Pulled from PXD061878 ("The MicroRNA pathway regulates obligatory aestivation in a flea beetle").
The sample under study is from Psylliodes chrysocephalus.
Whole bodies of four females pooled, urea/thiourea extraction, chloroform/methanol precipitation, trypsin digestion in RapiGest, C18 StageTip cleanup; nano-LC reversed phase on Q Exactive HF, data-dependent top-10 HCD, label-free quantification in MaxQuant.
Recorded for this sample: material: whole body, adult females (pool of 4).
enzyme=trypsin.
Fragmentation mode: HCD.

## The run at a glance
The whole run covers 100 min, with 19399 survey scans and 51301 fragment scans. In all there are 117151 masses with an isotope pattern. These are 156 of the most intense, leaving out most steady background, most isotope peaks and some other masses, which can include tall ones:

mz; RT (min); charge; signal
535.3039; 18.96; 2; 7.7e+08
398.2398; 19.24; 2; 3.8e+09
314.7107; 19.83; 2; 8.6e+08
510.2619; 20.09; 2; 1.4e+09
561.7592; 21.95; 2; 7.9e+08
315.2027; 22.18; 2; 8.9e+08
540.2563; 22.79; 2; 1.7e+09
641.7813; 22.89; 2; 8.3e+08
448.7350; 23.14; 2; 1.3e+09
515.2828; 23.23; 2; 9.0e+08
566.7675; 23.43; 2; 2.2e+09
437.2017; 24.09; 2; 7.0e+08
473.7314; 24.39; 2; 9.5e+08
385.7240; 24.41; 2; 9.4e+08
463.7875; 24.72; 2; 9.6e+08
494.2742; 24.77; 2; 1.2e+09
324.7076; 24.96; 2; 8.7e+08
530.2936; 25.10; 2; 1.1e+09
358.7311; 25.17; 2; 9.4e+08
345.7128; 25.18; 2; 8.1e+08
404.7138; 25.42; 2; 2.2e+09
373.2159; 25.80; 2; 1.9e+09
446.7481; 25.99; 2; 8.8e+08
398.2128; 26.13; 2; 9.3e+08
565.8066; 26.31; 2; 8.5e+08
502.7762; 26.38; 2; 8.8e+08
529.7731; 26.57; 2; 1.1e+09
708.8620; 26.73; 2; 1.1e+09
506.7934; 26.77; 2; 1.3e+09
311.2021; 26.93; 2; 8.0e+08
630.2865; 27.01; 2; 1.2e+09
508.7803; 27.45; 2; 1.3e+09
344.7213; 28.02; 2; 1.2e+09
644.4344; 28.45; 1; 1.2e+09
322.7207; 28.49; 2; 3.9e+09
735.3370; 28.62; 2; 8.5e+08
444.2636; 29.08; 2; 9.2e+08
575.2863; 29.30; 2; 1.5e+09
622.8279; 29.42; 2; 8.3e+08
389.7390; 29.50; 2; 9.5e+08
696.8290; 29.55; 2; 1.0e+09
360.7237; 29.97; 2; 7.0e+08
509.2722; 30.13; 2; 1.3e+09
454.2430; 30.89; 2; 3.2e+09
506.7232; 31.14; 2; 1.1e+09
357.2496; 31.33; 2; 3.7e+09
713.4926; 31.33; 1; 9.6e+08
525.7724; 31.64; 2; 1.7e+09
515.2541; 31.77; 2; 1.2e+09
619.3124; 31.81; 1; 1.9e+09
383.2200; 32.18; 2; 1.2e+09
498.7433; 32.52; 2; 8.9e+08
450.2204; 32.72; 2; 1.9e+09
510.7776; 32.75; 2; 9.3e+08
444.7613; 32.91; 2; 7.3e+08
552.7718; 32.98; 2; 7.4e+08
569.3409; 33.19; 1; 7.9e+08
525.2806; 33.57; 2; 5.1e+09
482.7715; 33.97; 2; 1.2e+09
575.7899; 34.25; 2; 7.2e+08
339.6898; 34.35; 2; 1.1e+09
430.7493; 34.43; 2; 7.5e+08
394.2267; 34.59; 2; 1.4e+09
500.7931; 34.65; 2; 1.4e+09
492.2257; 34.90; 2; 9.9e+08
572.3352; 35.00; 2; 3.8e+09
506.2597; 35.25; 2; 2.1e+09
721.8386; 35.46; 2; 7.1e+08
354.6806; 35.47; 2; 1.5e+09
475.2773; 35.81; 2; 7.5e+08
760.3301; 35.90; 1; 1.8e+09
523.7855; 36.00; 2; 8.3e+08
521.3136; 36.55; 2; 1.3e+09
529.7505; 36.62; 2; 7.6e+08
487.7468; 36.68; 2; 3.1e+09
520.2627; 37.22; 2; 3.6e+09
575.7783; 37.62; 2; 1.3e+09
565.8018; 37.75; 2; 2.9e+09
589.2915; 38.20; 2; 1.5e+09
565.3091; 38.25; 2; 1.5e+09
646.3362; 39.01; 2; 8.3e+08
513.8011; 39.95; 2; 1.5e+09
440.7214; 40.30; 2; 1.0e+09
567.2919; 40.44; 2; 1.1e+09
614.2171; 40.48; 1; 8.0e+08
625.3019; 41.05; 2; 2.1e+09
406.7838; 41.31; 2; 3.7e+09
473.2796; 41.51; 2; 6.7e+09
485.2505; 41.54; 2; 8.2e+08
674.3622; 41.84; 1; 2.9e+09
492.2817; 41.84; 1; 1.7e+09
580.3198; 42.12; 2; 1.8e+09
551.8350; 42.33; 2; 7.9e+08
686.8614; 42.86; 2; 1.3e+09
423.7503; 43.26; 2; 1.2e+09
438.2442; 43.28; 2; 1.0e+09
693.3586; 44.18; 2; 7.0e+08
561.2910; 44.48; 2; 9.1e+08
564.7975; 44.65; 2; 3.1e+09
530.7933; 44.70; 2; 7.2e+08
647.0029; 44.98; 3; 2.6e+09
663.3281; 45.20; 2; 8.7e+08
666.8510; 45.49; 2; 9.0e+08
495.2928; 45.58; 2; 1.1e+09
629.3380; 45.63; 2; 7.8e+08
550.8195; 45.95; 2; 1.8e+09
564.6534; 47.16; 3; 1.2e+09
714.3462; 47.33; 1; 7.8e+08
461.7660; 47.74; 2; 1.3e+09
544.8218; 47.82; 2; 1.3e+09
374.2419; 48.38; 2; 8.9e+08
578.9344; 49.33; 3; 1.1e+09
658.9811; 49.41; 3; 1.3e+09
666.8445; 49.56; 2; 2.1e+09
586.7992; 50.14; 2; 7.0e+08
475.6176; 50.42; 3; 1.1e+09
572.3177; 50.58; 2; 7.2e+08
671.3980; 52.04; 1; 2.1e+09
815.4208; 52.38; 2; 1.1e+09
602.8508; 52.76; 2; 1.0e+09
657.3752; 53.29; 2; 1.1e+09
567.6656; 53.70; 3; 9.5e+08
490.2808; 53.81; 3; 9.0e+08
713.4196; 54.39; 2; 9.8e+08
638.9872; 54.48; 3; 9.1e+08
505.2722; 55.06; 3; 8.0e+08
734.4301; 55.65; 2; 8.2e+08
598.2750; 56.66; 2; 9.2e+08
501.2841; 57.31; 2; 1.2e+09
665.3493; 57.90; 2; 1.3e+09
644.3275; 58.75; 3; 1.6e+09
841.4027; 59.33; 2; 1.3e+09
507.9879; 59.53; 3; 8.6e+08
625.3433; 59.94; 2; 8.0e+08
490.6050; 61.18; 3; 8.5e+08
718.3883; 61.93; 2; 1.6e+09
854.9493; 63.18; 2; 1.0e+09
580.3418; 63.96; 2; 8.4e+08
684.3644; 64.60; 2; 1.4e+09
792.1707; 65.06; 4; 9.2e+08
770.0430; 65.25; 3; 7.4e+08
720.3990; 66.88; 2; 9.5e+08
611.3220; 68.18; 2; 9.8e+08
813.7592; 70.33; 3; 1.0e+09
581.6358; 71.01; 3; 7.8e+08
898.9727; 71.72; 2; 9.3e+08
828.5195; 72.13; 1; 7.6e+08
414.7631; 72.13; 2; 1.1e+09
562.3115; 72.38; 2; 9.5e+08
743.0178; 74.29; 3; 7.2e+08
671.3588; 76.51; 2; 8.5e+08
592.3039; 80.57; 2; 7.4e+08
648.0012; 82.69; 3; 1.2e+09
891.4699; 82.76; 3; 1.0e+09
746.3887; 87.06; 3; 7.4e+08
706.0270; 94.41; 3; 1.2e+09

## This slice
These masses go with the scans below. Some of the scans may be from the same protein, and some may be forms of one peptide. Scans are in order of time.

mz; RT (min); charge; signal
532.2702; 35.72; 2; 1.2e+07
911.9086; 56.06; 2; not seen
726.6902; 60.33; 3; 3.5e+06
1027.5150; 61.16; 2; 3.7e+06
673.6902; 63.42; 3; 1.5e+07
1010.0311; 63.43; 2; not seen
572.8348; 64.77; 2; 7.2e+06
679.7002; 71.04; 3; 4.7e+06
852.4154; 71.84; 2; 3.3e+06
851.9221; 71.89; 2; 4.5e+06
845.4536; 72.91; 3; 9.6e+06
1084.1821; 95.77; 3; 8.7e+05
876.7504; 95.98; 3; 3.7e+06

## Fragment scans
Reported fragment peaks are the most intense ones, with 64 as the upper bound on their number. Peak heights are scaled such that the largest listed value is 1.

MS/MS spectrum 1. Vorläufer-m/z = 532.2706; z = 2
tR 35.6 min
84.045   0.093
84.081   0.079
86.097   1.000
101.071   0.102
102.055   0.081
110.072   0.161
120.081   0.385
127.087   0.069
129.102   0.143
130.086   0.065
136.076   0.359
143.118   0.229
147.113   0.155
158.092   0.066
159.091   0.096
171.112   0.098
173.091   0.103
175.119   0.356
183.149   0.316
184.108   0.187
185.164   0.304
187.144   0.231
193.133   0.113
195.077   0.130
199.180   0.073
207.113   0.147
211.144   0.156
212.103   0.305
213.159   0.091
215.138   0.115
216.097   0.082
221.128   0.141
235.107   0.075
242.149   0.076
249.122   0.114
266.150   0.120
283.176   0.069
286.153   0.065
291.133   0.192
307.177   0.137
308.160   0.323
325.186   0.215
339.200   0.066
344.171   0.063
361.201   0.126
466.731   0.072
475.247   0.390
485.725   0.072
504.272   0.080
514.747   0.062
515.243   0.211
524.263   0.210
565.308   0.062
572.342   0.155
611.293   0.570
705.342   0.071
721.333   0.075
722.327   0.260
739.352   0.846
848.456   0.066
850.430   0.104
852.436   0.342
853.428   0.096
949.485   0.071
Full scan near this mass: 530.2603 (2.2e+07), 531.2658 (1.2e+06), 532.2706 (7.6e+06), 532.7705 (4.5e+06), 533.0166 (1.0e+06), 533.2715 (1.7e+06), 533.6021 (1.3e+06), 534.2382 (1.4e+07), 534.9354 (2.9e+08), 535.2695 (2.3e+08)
Leading candidate: NPLQSYWR
P(correct): 99%
Matched peaks:
Q-NH3 immonium 84.045
L/I immonium 86.097
Q immonium 101.071
Y immonium 136.076
y1-NH3+ 158.092
W immonium 159.091
y1+ 175.119
PL-CO internal 183.149
a2+ 184.108
b2-NH3+ 195.077
PL internal 211.144
b2+ 212.103
QS internal 216.097
LQ internal 242.149
b3-H2O+ 307.177
b3-NH3+ 308.160
b3+ 325.186
PLQ internal 339.200
y2-NH3+ 344.171
y2+ 361.201
y7-NH3++ 466.731
y7++ 475.247
y3+ 524.263
y4+ 611.293
y5-NH3+ 722.327
y5+ 739.352
y6+ 852.436
y7+ 949.485

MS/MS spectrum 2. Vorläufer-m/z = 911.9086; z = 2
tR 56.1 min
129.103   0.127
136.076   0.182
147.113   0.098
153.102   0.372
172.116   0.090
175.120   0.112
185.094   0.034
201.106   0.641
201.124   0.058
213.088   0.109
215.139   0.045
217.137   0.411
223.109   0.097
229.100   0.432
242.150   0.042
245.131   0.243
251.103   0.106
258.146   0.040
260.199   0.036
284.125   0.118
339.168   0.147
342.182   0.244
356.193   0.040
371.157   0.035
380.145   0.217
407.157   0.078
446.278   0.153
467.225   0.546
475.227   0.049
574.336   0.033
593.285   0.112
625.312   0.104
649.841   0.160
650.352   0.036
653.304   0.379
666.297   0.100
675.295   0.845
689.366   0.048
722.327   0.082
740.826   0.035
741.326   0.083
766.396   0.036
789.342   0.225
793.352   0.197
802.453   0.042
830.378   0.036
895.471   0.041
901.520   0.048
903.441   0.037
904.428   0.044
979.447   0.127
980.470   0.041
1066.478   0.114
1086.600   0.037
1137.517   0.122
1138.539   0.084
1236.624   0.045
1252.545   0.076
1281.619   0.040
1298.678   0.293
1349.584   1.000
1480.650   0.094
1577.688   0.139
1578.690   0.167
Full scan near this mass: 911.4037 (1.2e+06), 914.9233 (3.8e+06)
Leading candidate: MLPMPDASWAESETEK via the M+1 peak
P(correct): 99%
Matched peaks:
y1-H2O+ 129.103
y1+ 147.113
PD-CO internal 185.094
PM-CO internal 201.106
PD internal 213.088
a2+ 217.137
PM internal 229.100
b2+ 245.131
y2-H2O+ 258.146
PDA internal 284.125
b3+ 342.182
PDAS internal 371.157
y5+ 593.285
y12-H2O++ 666.297
y12++ 675.295
y6+ 722.327
y13++ 740.826
y13++ iso1 741.326
y14++ 789.342
y7+ 793.352
y8+ 979.447
y9+ 1066.478
y10+ 1137.517
y11+ 1252.545
y12+ 1349.584
y13+ 1480.650
y14+ 1577.688
y14+ iso1 1578.690

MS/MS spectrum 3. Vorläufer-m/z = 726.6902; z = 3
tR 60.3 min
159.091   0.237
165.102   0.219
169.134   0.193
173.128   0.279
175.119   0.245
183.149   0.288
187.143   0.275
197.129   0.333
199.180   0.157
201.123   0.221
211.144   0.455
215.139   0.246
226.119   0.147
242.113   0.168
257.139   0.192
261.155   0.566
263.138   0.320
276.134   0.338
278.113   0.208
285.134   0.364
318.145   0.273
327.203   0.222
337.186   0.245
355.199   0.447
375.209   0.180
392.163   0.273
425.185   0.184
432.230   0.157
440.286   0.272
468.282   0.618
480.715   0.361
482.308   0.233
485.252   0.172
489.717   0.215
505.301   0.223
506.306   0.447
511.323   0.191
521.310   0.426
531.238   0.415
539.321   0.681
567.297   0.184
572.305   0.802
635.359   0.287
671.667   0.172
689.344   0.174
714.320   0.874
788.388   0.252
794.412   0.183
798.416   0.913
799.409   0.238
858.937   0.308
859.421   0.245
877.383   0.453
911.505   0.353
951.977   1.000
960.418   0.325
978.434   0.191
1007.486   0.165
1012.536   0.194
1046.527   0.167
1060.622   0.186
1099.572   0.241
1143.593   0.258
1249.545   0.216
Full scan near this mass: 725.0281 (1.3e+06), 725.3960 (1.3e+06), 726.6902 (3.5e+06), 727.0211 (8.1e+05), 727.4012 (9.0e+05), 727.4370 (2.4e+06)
Leading candidate: HFTVGGDYTTSTIYNFINK
P(correct): 99%
Matched peaks:
a2+ 257.139
y2+ 261.155
b2+ 285.134
YNF internal 425.185
b9-H2O++ 480.715
b4+ 485.252
b9++ 489.717
y4+ 521.310
b10-H2O++ 531.238
y5+ 635.359
b7+ 714.320
y6+ 798.416
b8+ 877.383
y7+ 911.505
b9-H2O+ 960.418
b9+ 978.434
b18-H2O++ 1007.486
y8+ 1012.536
y9+ 1099.572
b12-H2O+ 1249.545

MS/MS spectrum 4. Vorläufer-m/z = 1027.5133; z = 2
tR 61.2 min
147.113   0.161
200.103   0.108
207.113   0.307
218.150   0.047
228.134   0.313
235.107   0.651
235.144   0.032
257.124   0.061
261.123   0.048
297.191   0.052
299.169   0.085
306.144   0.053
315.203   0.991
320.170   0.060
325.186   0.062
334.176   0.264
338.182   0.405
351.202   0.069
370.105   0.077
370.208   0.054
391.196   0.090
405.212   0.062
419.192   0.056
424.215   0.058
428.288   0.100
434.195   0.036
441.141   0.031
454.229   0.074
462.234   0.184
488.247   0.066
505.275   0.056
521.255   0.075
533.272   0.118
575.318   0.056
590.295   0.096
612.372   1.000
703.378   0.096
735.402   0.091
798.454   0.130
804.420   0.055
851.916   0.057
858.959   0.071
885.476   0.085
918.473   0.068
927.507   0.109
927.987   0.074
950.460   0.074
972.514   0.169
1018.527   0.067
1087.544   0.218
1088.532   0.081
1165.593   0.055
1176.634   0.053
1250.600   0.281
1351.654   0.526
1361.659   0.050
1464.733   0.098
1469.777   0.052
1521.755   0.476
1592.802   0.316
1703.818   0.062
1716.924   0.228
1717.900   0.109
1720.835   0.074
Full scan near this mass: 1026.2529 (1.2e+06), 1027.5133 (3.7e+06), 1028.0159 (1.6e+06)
Leading candidate: AYVQAGLTYDSSWPSLPAK
P(correct): 99%
Matched peaks:
y1+ 147.113
QA internal 200.103
a2+ 207.113
y2+ 218.150
VQ internal 228.134
b2+ 235.107
QAG internal 257.124
y3-H2O+ 297.191
VQA internal 299.169
y3+ 315.203
b3+ 334.176
QAGL internal 370.208
YVQ internal 391.196
y4+ 428.288
b4+ 462.234
a5+ 505.275
b5+ 533.272
b6+ 590.295
y6+ 612.372
b7+ 703.378
y7+ 798.454
b8+ 804.420
y16-H2O++ 851.916
y8+ 885.476
b9-NH3+ 950.460
y9+ 972.514
y10+ 1087.544
y11+ 1250.600
y12+ 1351.654
y13+ 1464.733
y14+ 1521.755
y15+ 1592.802
y16-NH3+ 1703.818
y16+ 1720.835

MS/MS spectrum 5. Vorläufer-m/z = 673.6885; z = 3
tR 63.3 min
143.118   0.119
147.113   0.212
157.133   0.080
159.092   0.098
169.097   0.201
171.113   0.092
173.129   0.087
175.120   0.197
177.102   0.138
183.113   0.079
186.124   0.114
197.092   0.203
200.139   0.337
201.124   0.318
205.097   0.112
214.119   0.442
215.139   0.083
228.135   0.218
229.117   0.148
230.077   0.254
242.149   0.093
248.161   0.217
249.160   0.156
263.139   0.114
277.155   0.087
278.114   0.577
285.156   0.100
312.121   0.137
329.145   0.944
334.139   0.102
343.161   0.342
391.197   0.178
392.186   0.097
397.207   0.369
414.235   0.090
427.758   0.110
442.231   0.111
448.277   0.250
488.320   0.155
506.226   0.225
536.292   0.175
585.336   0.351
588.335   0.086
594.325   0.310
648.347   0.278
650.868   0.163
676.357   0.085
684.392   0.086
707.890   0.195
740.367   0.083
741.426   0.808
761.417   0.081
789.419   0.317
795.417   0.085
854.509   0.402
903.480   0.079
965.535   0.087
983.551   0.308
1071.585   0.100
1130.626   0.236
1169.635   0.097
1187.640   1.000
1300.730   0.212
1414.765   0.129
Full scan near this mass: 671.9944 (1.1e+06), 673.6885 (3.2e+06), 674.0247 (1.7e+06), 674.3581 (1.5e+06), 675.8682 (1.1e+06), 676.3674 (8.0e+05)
Leading candidate: VNDLYNIGFEIGVHSITK
P(correct): 99%
Matched peaks:
IG-CO internal 143.118
y1+ 147.113
IG internal 171.113
SI-CO internal 173.129
GF-CO internal 177.102
SI-H2O internal 183.113
a2+ 186.124
b2-NH3+ 197.092
NI-CO internal 200.139
SI internal 201.124
GF internal 205.097
b2+ 214.119
IT internal 215.139
NI internal 228.135
DL internal 229.117
ND internal 230.077
y2+ 248.161
LY-CO internal 249.160
LY internal 277.155
YN internal 278.114
NIG internal 285.156
b3-NH3+ 312.121
b3+ 329.145
GFE internal 334.139
NDL internal 343.161
LYN internal 391.197
a4+ 414.235
y8++ 427.758
b4+ 442.231
y4+ 448.277
NDLY internal 506.226
y5+ 585.336
y11++ 594.325
y12++ 650.868
y13++ 707.890
y7+ 741.426
y14++ 789.419
y8+ 854.509
y16++ 903.480
y9-H2O+ 965.535
y9+ 983.551
y10+ 1130.626
y11-H2O+ 1169.635
y11+ 1187.640
y12+ 1300.730
y13+ 1414.765

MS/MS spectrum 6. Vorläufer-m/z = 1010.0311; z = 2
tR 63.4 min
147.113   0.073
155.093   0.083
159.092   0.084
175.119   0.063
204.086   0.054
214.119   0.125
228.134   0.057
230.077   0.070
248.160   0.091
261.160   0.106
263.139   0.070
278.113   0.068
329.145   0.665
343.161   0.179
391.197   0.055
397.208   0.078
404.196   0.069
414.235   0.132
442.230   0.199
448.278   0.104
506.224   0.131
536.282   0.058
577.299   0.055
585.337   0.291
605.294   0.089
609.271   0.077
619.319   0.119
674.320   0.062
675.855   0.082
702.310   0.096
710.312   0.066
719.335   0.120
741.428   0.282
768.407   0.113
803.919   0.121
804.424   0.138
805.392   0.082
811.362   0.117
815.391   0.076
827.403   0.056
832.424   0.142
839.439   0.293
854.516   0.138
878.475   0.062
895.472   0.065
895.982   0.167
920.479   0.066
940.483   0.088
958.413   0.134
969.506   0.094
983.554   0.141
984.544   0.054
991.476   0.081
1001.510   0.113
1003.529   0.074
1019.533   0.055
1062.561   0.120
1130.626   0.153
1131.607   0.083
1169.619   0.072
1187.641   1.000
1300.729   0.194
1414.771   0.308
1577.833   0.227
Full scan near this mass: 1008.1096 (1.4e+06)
Same neutral mass as scan 5, at another charge and at about the same time. Recurring here: that scan's y5+, y7+, y8+, y9+, y10+, y11+, y12+ and y13+.
Leading candidate: VNDLYNIGFEIGVHSITK
P(correct): 99%
Matched peaks:
y1+ 147.113
b2+ 214.119
NI internal 228.134
ND internal 230.077
y2+ 248.160
YN internal 278.113
b3+ 329.145
NDL internal 343.161
LYN internal 391.197
a4+ 414.235
b4+ 442.230
y4+ 448.278
NDLY internal 506.224
a5+ 577.299
y5+ 585.337
b5+ 605.294
b6-NH3+ 702.310
b6+ 719.335
y7+ 741.428
a7+ 804.424
b7-NH3+ 815.391
b7+ 832.424
y8+ 854.516
y9+ 983.554
precursor-NH3++ 1001.510
y10+ 1130.626
y11+ 1187.641
y12+ 1300.729
y13+ 1414.771
y14+ 1577.833

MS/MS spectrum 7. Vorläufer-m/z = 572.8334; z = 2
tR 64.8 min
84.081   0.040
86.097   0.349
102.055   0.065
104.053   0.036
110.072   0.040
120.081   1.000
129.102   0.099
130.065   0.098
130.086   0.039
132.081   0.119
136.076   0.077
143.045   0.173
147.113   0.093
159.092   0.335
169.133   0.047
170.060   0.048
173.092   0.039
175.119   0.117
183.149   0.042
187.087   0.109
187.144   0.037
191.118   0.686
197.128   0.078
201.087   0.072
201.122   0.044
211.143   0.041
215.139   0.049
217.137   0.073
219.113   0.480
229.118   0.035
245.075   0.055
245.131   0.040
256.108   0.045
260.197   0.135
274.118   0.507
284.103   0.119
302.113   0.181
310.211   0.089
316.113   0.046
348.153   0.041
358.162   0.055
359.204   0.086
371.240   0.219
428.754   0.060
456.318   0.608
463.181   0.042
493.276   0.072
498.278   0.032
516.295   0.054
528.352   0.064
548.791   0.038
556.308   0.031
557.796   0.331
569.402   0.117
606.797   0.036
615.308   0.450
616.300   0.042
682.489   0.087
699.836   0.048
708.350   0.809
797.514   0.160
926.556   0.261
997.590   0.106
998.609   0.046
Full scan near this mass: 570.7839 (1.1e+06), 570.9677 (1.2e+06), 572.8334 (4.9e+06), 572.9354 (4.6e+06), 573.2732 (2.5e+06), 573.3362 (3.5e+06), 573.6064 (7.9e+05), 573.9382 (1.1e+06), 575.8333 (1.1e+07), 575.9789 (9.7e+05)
Leading candidate: FAEDLLPVLK
P(correct): 99%
Matched peaks:
K-NH3 immonium 84.081
L/I immonium 86.097
E immonium 102.055
F immonium 120.081
y1-H2O+ 129.102
y1-NH3+ 130.086
y1+ 147.113
PV-CO internal 169.133
AE-CO internal 173.092
LP-CO internal 183.149
a2+ 191.118
PV internal 197.128
AE internal 201.087
DL-CO internal 201.122
LP internal 211.143
b2+ 219.113
DL internal 229.118
ED internal 245.075
y2+ 260.197
LPV internal 310.211
AED internal 316.113
b3+ 348.153
EDL internal 358.162
y4+ 456.318
b4+ 463.181
y5+ 569.402
y6+ 682.489
y7+ 797.514
y8+ 926.556
y9+ 997.590

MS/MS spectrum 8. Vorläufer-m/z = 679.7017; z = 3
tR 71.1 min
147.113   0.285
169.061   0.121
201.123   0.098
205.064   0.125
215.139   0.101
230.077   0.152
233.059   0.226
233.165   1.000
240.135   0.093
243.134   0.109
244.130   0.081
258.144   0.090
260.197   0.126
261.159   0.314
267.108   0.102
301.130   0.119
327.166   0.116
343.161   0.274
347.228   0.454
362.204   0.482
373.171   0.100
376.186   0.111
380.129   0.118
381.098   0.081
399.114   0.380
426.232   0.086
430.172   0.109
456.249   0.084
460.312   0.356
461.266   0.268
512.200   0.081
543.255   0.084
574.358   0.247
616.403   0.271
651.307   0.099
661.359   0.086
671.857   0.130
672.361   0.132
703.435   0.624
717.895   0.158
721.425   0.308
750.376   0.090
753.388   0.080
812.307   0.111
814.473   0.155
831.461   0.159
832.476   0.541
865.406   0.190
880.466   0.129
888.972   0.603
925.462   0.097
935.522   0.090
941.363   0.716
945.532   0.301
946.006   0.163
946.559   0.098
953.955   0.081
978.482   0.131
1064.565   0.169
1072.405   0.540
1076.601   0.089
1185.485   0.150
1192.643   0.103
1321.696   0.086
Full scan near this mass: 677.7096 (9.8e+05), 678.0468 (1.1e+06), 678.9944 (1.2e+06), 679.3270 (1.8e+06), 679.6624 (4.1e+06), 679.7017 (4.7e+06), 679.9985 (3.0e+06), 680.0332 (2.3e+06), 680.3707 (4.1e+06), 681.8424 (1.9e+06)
Leading candidate: FLDNLLEKEDVFLVSQK
P(correct): 99%
Matched peaks:
y1+ 147.113
a2+ 233.165
y2-NH3+ 258.144
b2+ 261.159
LDN internal 343.161
y3+ 362.204
KED internal 373.171
b3+ 376.186
LDNL internal 456.249
y4+ 461.266
y5+ 574.358
y11++ 661.359
y12++ 717.895
y6+ 721.425
y14++ 831.461
y15-NH3++ 880.466
y15++ 888.972
y8+ 935.522
b16++ 946.006
y9+ 1064.565
y10+ 1192.643
y11+ 1321.696

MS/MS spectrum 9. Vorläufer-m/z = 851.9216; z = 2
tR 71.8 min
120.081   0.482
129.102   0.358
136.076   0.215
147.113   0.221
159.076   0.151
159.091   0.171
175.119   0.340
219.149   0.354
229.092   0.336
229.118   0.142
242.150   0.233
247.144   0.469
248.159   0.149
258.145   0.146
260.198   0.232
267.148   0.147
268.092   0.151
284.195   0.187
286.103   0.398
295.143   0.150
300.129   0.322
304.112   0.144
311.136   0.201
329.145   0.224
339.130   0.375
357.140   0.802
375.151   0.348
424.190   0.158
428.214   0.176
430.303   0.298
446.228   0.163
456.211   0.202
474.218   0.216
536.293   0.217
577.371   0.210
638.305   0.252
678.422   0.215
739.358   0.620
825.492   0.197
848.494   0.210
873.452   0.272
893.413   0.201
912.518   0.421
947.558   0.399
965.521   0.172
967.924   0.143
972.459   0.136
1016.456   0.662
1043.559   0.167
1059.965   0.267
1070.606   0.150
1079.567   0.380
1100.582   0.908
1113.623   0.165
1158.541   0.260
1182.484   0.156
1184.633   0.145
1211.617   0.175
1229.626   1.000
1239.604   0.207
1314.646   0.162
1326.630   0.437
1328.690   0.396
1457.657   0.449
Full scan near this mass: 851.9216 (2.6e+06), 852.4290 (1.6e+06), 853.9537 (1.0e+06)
Leading candidate: ESSAVEGMSFTFGIIK
P(correct): 99%
Matched peaks:
F immonium 120.081
y1-H2O+ 129.102
y1+ 147.113
SAV internal 258.145
y2+ 260.198
GII internal 284.195
b3-H2O+ 286.103
b3+ 304.112
b4-H2O+ 357.140
b4+ 375.151
y4+ 430.303
a5+ 446.228
b5-H2O+ 456.211
b5+ 474.218
y5+ 577.371
y6+ 678.422
y7+ 825.492
y8+ 912.518
y9+ 1043.559
y10+ 1100.582
y11-H2O+ 1211.617
y11+ 1229.626
y12+ 1328.690

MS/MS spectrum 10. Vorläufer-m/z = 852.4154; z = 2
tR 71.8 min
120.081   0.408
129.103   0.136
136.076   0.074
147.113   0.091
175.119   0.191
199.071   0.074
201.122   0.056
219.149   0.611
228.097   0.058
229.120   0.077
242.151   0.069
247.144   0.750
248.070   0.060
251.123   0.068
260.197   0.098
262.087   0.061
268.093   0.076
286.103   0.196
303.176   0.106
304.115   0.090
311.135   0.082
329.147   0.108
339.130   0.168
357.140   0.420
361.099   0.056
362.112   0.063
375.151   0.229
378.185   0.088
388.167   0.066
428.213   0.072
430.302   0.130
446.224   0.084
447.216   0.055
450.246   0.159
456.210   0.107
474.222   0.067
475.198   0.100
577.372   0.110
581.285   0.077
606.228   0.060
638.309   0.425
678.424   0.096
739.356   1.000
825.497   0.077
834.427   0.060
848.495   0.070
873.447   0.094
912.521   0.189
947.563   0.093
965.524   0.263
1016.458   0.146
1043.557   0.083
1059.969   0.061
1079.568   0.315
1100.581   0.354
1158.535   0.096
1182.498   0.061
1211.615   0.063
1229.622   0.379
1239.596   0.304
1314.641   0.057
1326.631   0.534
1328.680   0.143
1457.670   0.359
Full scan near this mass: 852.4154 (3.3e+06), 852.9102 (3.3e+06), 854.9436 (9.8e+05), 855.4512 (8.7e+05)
Leading candidate: ESSAVEGMSFTFGIIK via the M+1 peak
P(correct): 90%
Matched peaks:
F immonium 120.081
y1-H2O+ 129.103
y1+ 147.113
b2-H2O+ 199.071
y2+ 260.197
b3-H2O+ 286.103
b3+ 304.115
b4-H2O+ 357.140
b4+ 375.151
y4+ 430.302
a5+ 446.224
b5-H2O+ 456.210
b5+ 474.222
y5+ 577.372
y6+ 678.424
y7+ 825.497
y8+ 912.521
y9+ 1043.557
y10+ 1100.581
y11-H2O+ 1211.615
y11+ 1229.622
y12+ 1328.680

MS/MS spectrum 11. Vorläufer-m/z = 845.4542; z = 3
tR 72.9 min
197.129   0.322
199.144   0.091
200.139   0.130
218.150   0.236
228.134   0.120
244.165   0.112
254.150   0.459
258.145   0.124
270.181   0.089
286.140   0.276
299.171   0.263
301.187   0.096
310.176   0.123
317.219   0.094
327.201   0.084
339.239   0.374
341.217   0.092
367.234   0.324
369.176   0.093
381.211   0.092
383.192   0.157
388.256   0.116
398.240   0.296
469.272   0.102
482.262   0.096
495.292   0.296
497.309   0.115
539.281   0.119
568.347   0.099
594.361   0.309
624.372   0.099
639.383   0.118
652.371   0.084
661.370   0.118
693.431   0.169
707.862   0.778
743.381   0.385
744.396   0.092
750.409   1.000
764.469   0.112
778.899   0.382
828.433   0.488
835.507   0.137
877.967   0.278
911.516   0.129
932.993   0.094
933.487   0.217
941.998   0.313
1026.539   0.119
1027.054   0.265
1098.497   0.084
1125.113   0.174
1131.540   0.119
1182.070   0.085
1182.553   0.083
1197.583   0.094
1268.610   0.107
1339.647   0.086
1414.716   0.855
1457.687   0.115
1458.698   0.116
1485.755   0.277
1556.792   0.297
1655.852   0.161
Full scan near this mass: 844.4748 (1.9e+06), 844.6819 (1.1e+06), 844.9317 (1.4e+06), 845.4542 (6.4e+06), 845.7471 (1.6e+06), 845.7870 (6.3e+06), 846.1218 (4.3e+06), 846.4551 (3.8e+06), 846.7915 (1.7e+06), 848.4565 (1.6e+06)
Leading candidate: DGLPVGIQVVAAPYQDHLC[Carbamidomethyl]IAVAK
P(correct): 99%
Matched peaks:
PV internal 197.129
VV internal 199.144
y2-H2O+ 200.139
y2+ 218.150
QV internal 228.134
PVG internal 254.150
a3+ 258.145
VGI internal 270.181
b3+ 286.140
GIQ internal 299.171
y3+ 317.219
QVV internal 327.201
IQV internal 341.217
GLPV internal 367.234
b4+ 383.192
y4+ 388.256
VGIQ internal 398.240
b5+ 482.262
PVGIQ internal 495.292
b6+ 539.281
PVGIQV internal 594.361
a7+ 624.372
b7+ 652.371
y6+ 661.370
y12++ 707.862
y13++ 743.381
y21+++ 750.409
y14++ 778.899
y15++ 828.433
y16++ 877.967
y8+ 911.516
y17-H2O++ 932.993
y17-NH3++ 933.487
y17++ 941.998
y9+ 1026.539
y19++ 1027.054
y21++ 1125.113
y12+ 1414.716
y13+ 1485.755
y14+ 1556.792
y15+ 1655.852

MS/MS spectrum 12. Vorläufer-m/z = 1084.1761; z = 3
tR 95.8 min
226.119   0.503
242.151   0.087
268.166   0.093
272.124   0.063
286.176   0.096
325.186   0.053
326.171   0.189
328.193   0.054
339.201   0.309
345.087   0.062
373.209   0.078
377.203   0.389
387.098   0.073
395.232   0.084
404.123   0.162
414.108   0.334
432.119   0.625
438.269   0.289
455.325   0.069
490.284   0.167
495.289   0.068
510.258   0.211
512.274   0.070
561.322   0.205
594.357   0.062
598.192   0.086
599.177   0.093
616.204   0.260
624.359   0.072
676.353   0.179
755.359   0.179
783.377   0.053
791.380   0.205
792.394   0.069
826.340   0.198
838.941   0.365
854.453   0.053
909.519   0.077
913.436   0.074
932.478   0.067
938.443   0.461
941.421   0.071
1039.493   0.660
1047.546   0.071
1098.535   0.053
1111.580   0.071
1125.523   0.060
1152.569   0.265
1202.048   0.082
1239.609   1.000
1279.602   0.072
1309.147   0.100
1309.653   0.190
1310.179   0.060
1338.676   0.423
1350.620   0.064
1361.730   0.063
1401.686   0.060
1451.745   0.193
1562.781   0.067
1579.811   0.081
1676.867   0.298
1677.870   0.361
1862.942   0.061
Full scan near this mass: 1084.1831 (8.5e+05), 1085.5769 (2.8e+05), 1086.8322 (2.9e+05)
Leading candidate: C[Carbamidomethyl]SN[Deamidated]SPSPLDGSLGDWPQLVSLTFDDAITEK
P(correct): 85%
Matched peaks:
PQ internal 226.119
QL internal 242.151
AIT-H2O internal 268.166
SPS internal 272.124
AIT internal 286.176
PLD internal 326.171
PQL internal 339.201
b3-H2O+ 345.087
y3+ 377.203
b4-H2O+ 432.119
PQLV internal 438.269
y4+ 490.284
y5+ 561.322
b6-H2O+ 616.204
y6+ 676.353
y7+ 791.380
b8-H2O+ 826.340
y15++ 838.941
y8+ 938.443
y9+ 1039.493
y10+ 1152.569
y11+ 1239.609
y24++ 1309.147
y24++ iso1 1309.653
y12+ 1338.676
y13+ 1451.745
y14-NH3+ 1562.781
y14+ 1579.811
y15+ 1676.867
y15+ iso1 1677.870
y16+ 1862.942

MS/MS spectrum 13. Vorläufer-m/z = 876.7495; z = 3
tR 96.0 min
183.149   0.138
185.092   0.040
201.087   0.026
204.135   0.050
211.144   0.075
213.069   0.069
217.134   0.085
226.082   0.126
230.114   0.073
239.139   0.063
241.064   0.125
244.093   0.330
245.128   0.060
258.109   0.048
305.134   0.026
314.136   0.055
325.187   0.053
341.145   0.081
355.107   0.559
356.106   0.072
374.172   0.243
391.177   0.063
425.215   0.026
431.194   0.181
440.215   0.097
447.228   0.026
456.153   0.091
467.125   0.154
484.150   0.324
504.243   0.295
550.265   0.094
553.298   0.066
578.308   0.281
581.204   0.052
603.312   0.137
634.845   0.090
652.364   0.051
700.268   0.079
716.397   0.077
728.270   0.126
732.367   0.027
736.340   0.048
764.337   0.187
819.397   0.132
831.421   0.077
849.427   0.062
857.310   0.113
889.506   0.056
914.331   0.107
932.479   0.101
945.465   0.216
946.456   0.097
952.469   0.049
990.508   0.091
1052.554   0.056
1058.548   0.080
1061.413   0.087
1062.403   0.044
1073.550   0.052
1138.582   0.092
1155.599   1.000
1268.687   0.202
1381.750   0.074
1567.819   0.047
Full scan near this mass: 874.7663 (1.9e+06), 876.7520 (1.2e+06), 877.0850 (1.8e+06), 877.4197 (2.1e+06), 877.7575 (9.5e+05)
Leading candidate: C[Pyro-carbamidomethyl]PNEPFEGFWILPINDLVGNEGK
P(correct): 75%
Matched peaks:
LP-CO internal 183.149
y2+ 204.135
LP internal 211.144
a2+ 213.069
PF-CO internal 217.134
NE-H2O internal 226.082
b2+ 241.064
NE internal 244.093
PF internal 245.128
PIN internal 325.187
PNE internal 341.145
b3+ 355.107
EPF internal 374.172
GFW internal 391.177
PFEG internal 431.194
PIND internal 440.215
y4+ 447.228
a4+ 456.153
b4-NH3+ 467.125
b4+ 484.150
y5+ 504.243
PINDL internal 553.298
y11++ 578.308
b5+ 581.204
y6+ 603.312
y12++ 634.845
PINDLV internal 652.364
y7+ 716.397
b6+ 728.270
PFEGFW internal 764.337
y8+ 831.421
b7+ 857.310
b8+ 914.331
y9+ 945.465
y10+ 1058.548
b9+ 1061.413
y11-NH3+ 1138.582
y11+ 1155.599
y12+ 1268.687
y13+ 1381.750

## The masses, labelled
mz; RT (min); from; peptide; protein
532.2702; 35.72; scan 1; NPLQSYWR; NodB homology domain-containing protein (A0A9P0G6C4)
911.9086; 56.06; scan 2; MLPMPDASWAESETEK via the M+1 peak; Amidase domain-containing protein (A0A9P0CU73)
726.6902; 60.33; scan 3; HFTVGGDYTTSTIYNFINK; Amidase domain-containing protein (A0A9P0CU73)
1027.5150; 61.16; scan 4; AYVQAGLTYDSSWPSLPAK; NodB homology domain-containing protein (A0A9P0G6C4)
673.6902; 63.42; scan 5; VNDLYNIGFEIGVHSITK; NodB homology domain-containing protein (A0A9P0G6C4)
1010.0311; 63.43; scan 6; VNDLYNIGFEIGVHSITK; NodB homology domain-containing protein (A0A9P0G6C4)
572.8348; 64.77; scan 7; FAEDLLPVLK; Amidase domain-containing protein (A0A9P0CU73)
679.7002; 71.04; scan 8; FLDNLLEKEDVFLVSQK; NodB homology domain-containing protein (A0A9P0G6C4)
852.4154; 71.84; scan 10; ESSAVEGMSFTFGIIK via the M+1 peak; Amidase domain-containing protein (A0A9P0CU73)
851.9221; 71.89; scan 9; ESSAVEGMSFTFGIIK; Amidase domain-containing protein (A0A9P0CU73)
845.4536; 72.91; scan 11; DGLPVGIQVVAAPYQDHLC[Carbamidomethyl]IAVAK; Amidase domain-containing protein (A0A9P0CU73)
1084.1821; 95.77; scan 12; C[Carbamidomethyl]SN[Deamidated]SPSPLDGSLGDWPQLVSLTFDDAITEK; NodB homology domain-containing protein (A0A9P0G6C4)
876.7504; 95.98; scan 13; C[Pyro-carbamidomethyl]PNEPFEGFWILPINDLVGNEGK (uncertain); NodB homology domain-containing protein (A0A9P0G6C4), if the peptide is right

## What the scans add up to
- Scans 1, 4, 5, 6, 8 and 12: 5 peptides of NodB homology domain-containing protein (PSYICH_LOCUS761, A0A9P0G6C4). These scans cover residues 36-65, 102-127, 174-192 and 293-309 of its 371 residues. Scan 13 may belong here too.
- Scans 2, 3, 7, 9, 10 and 11: 5 peptides of Amidase domain-containing protein (PSYICH_LOCUS7365, A0A9P0CU73). These scans cover residues 150-165, 285-294, 439-473 and 533-556 of its 572 residues.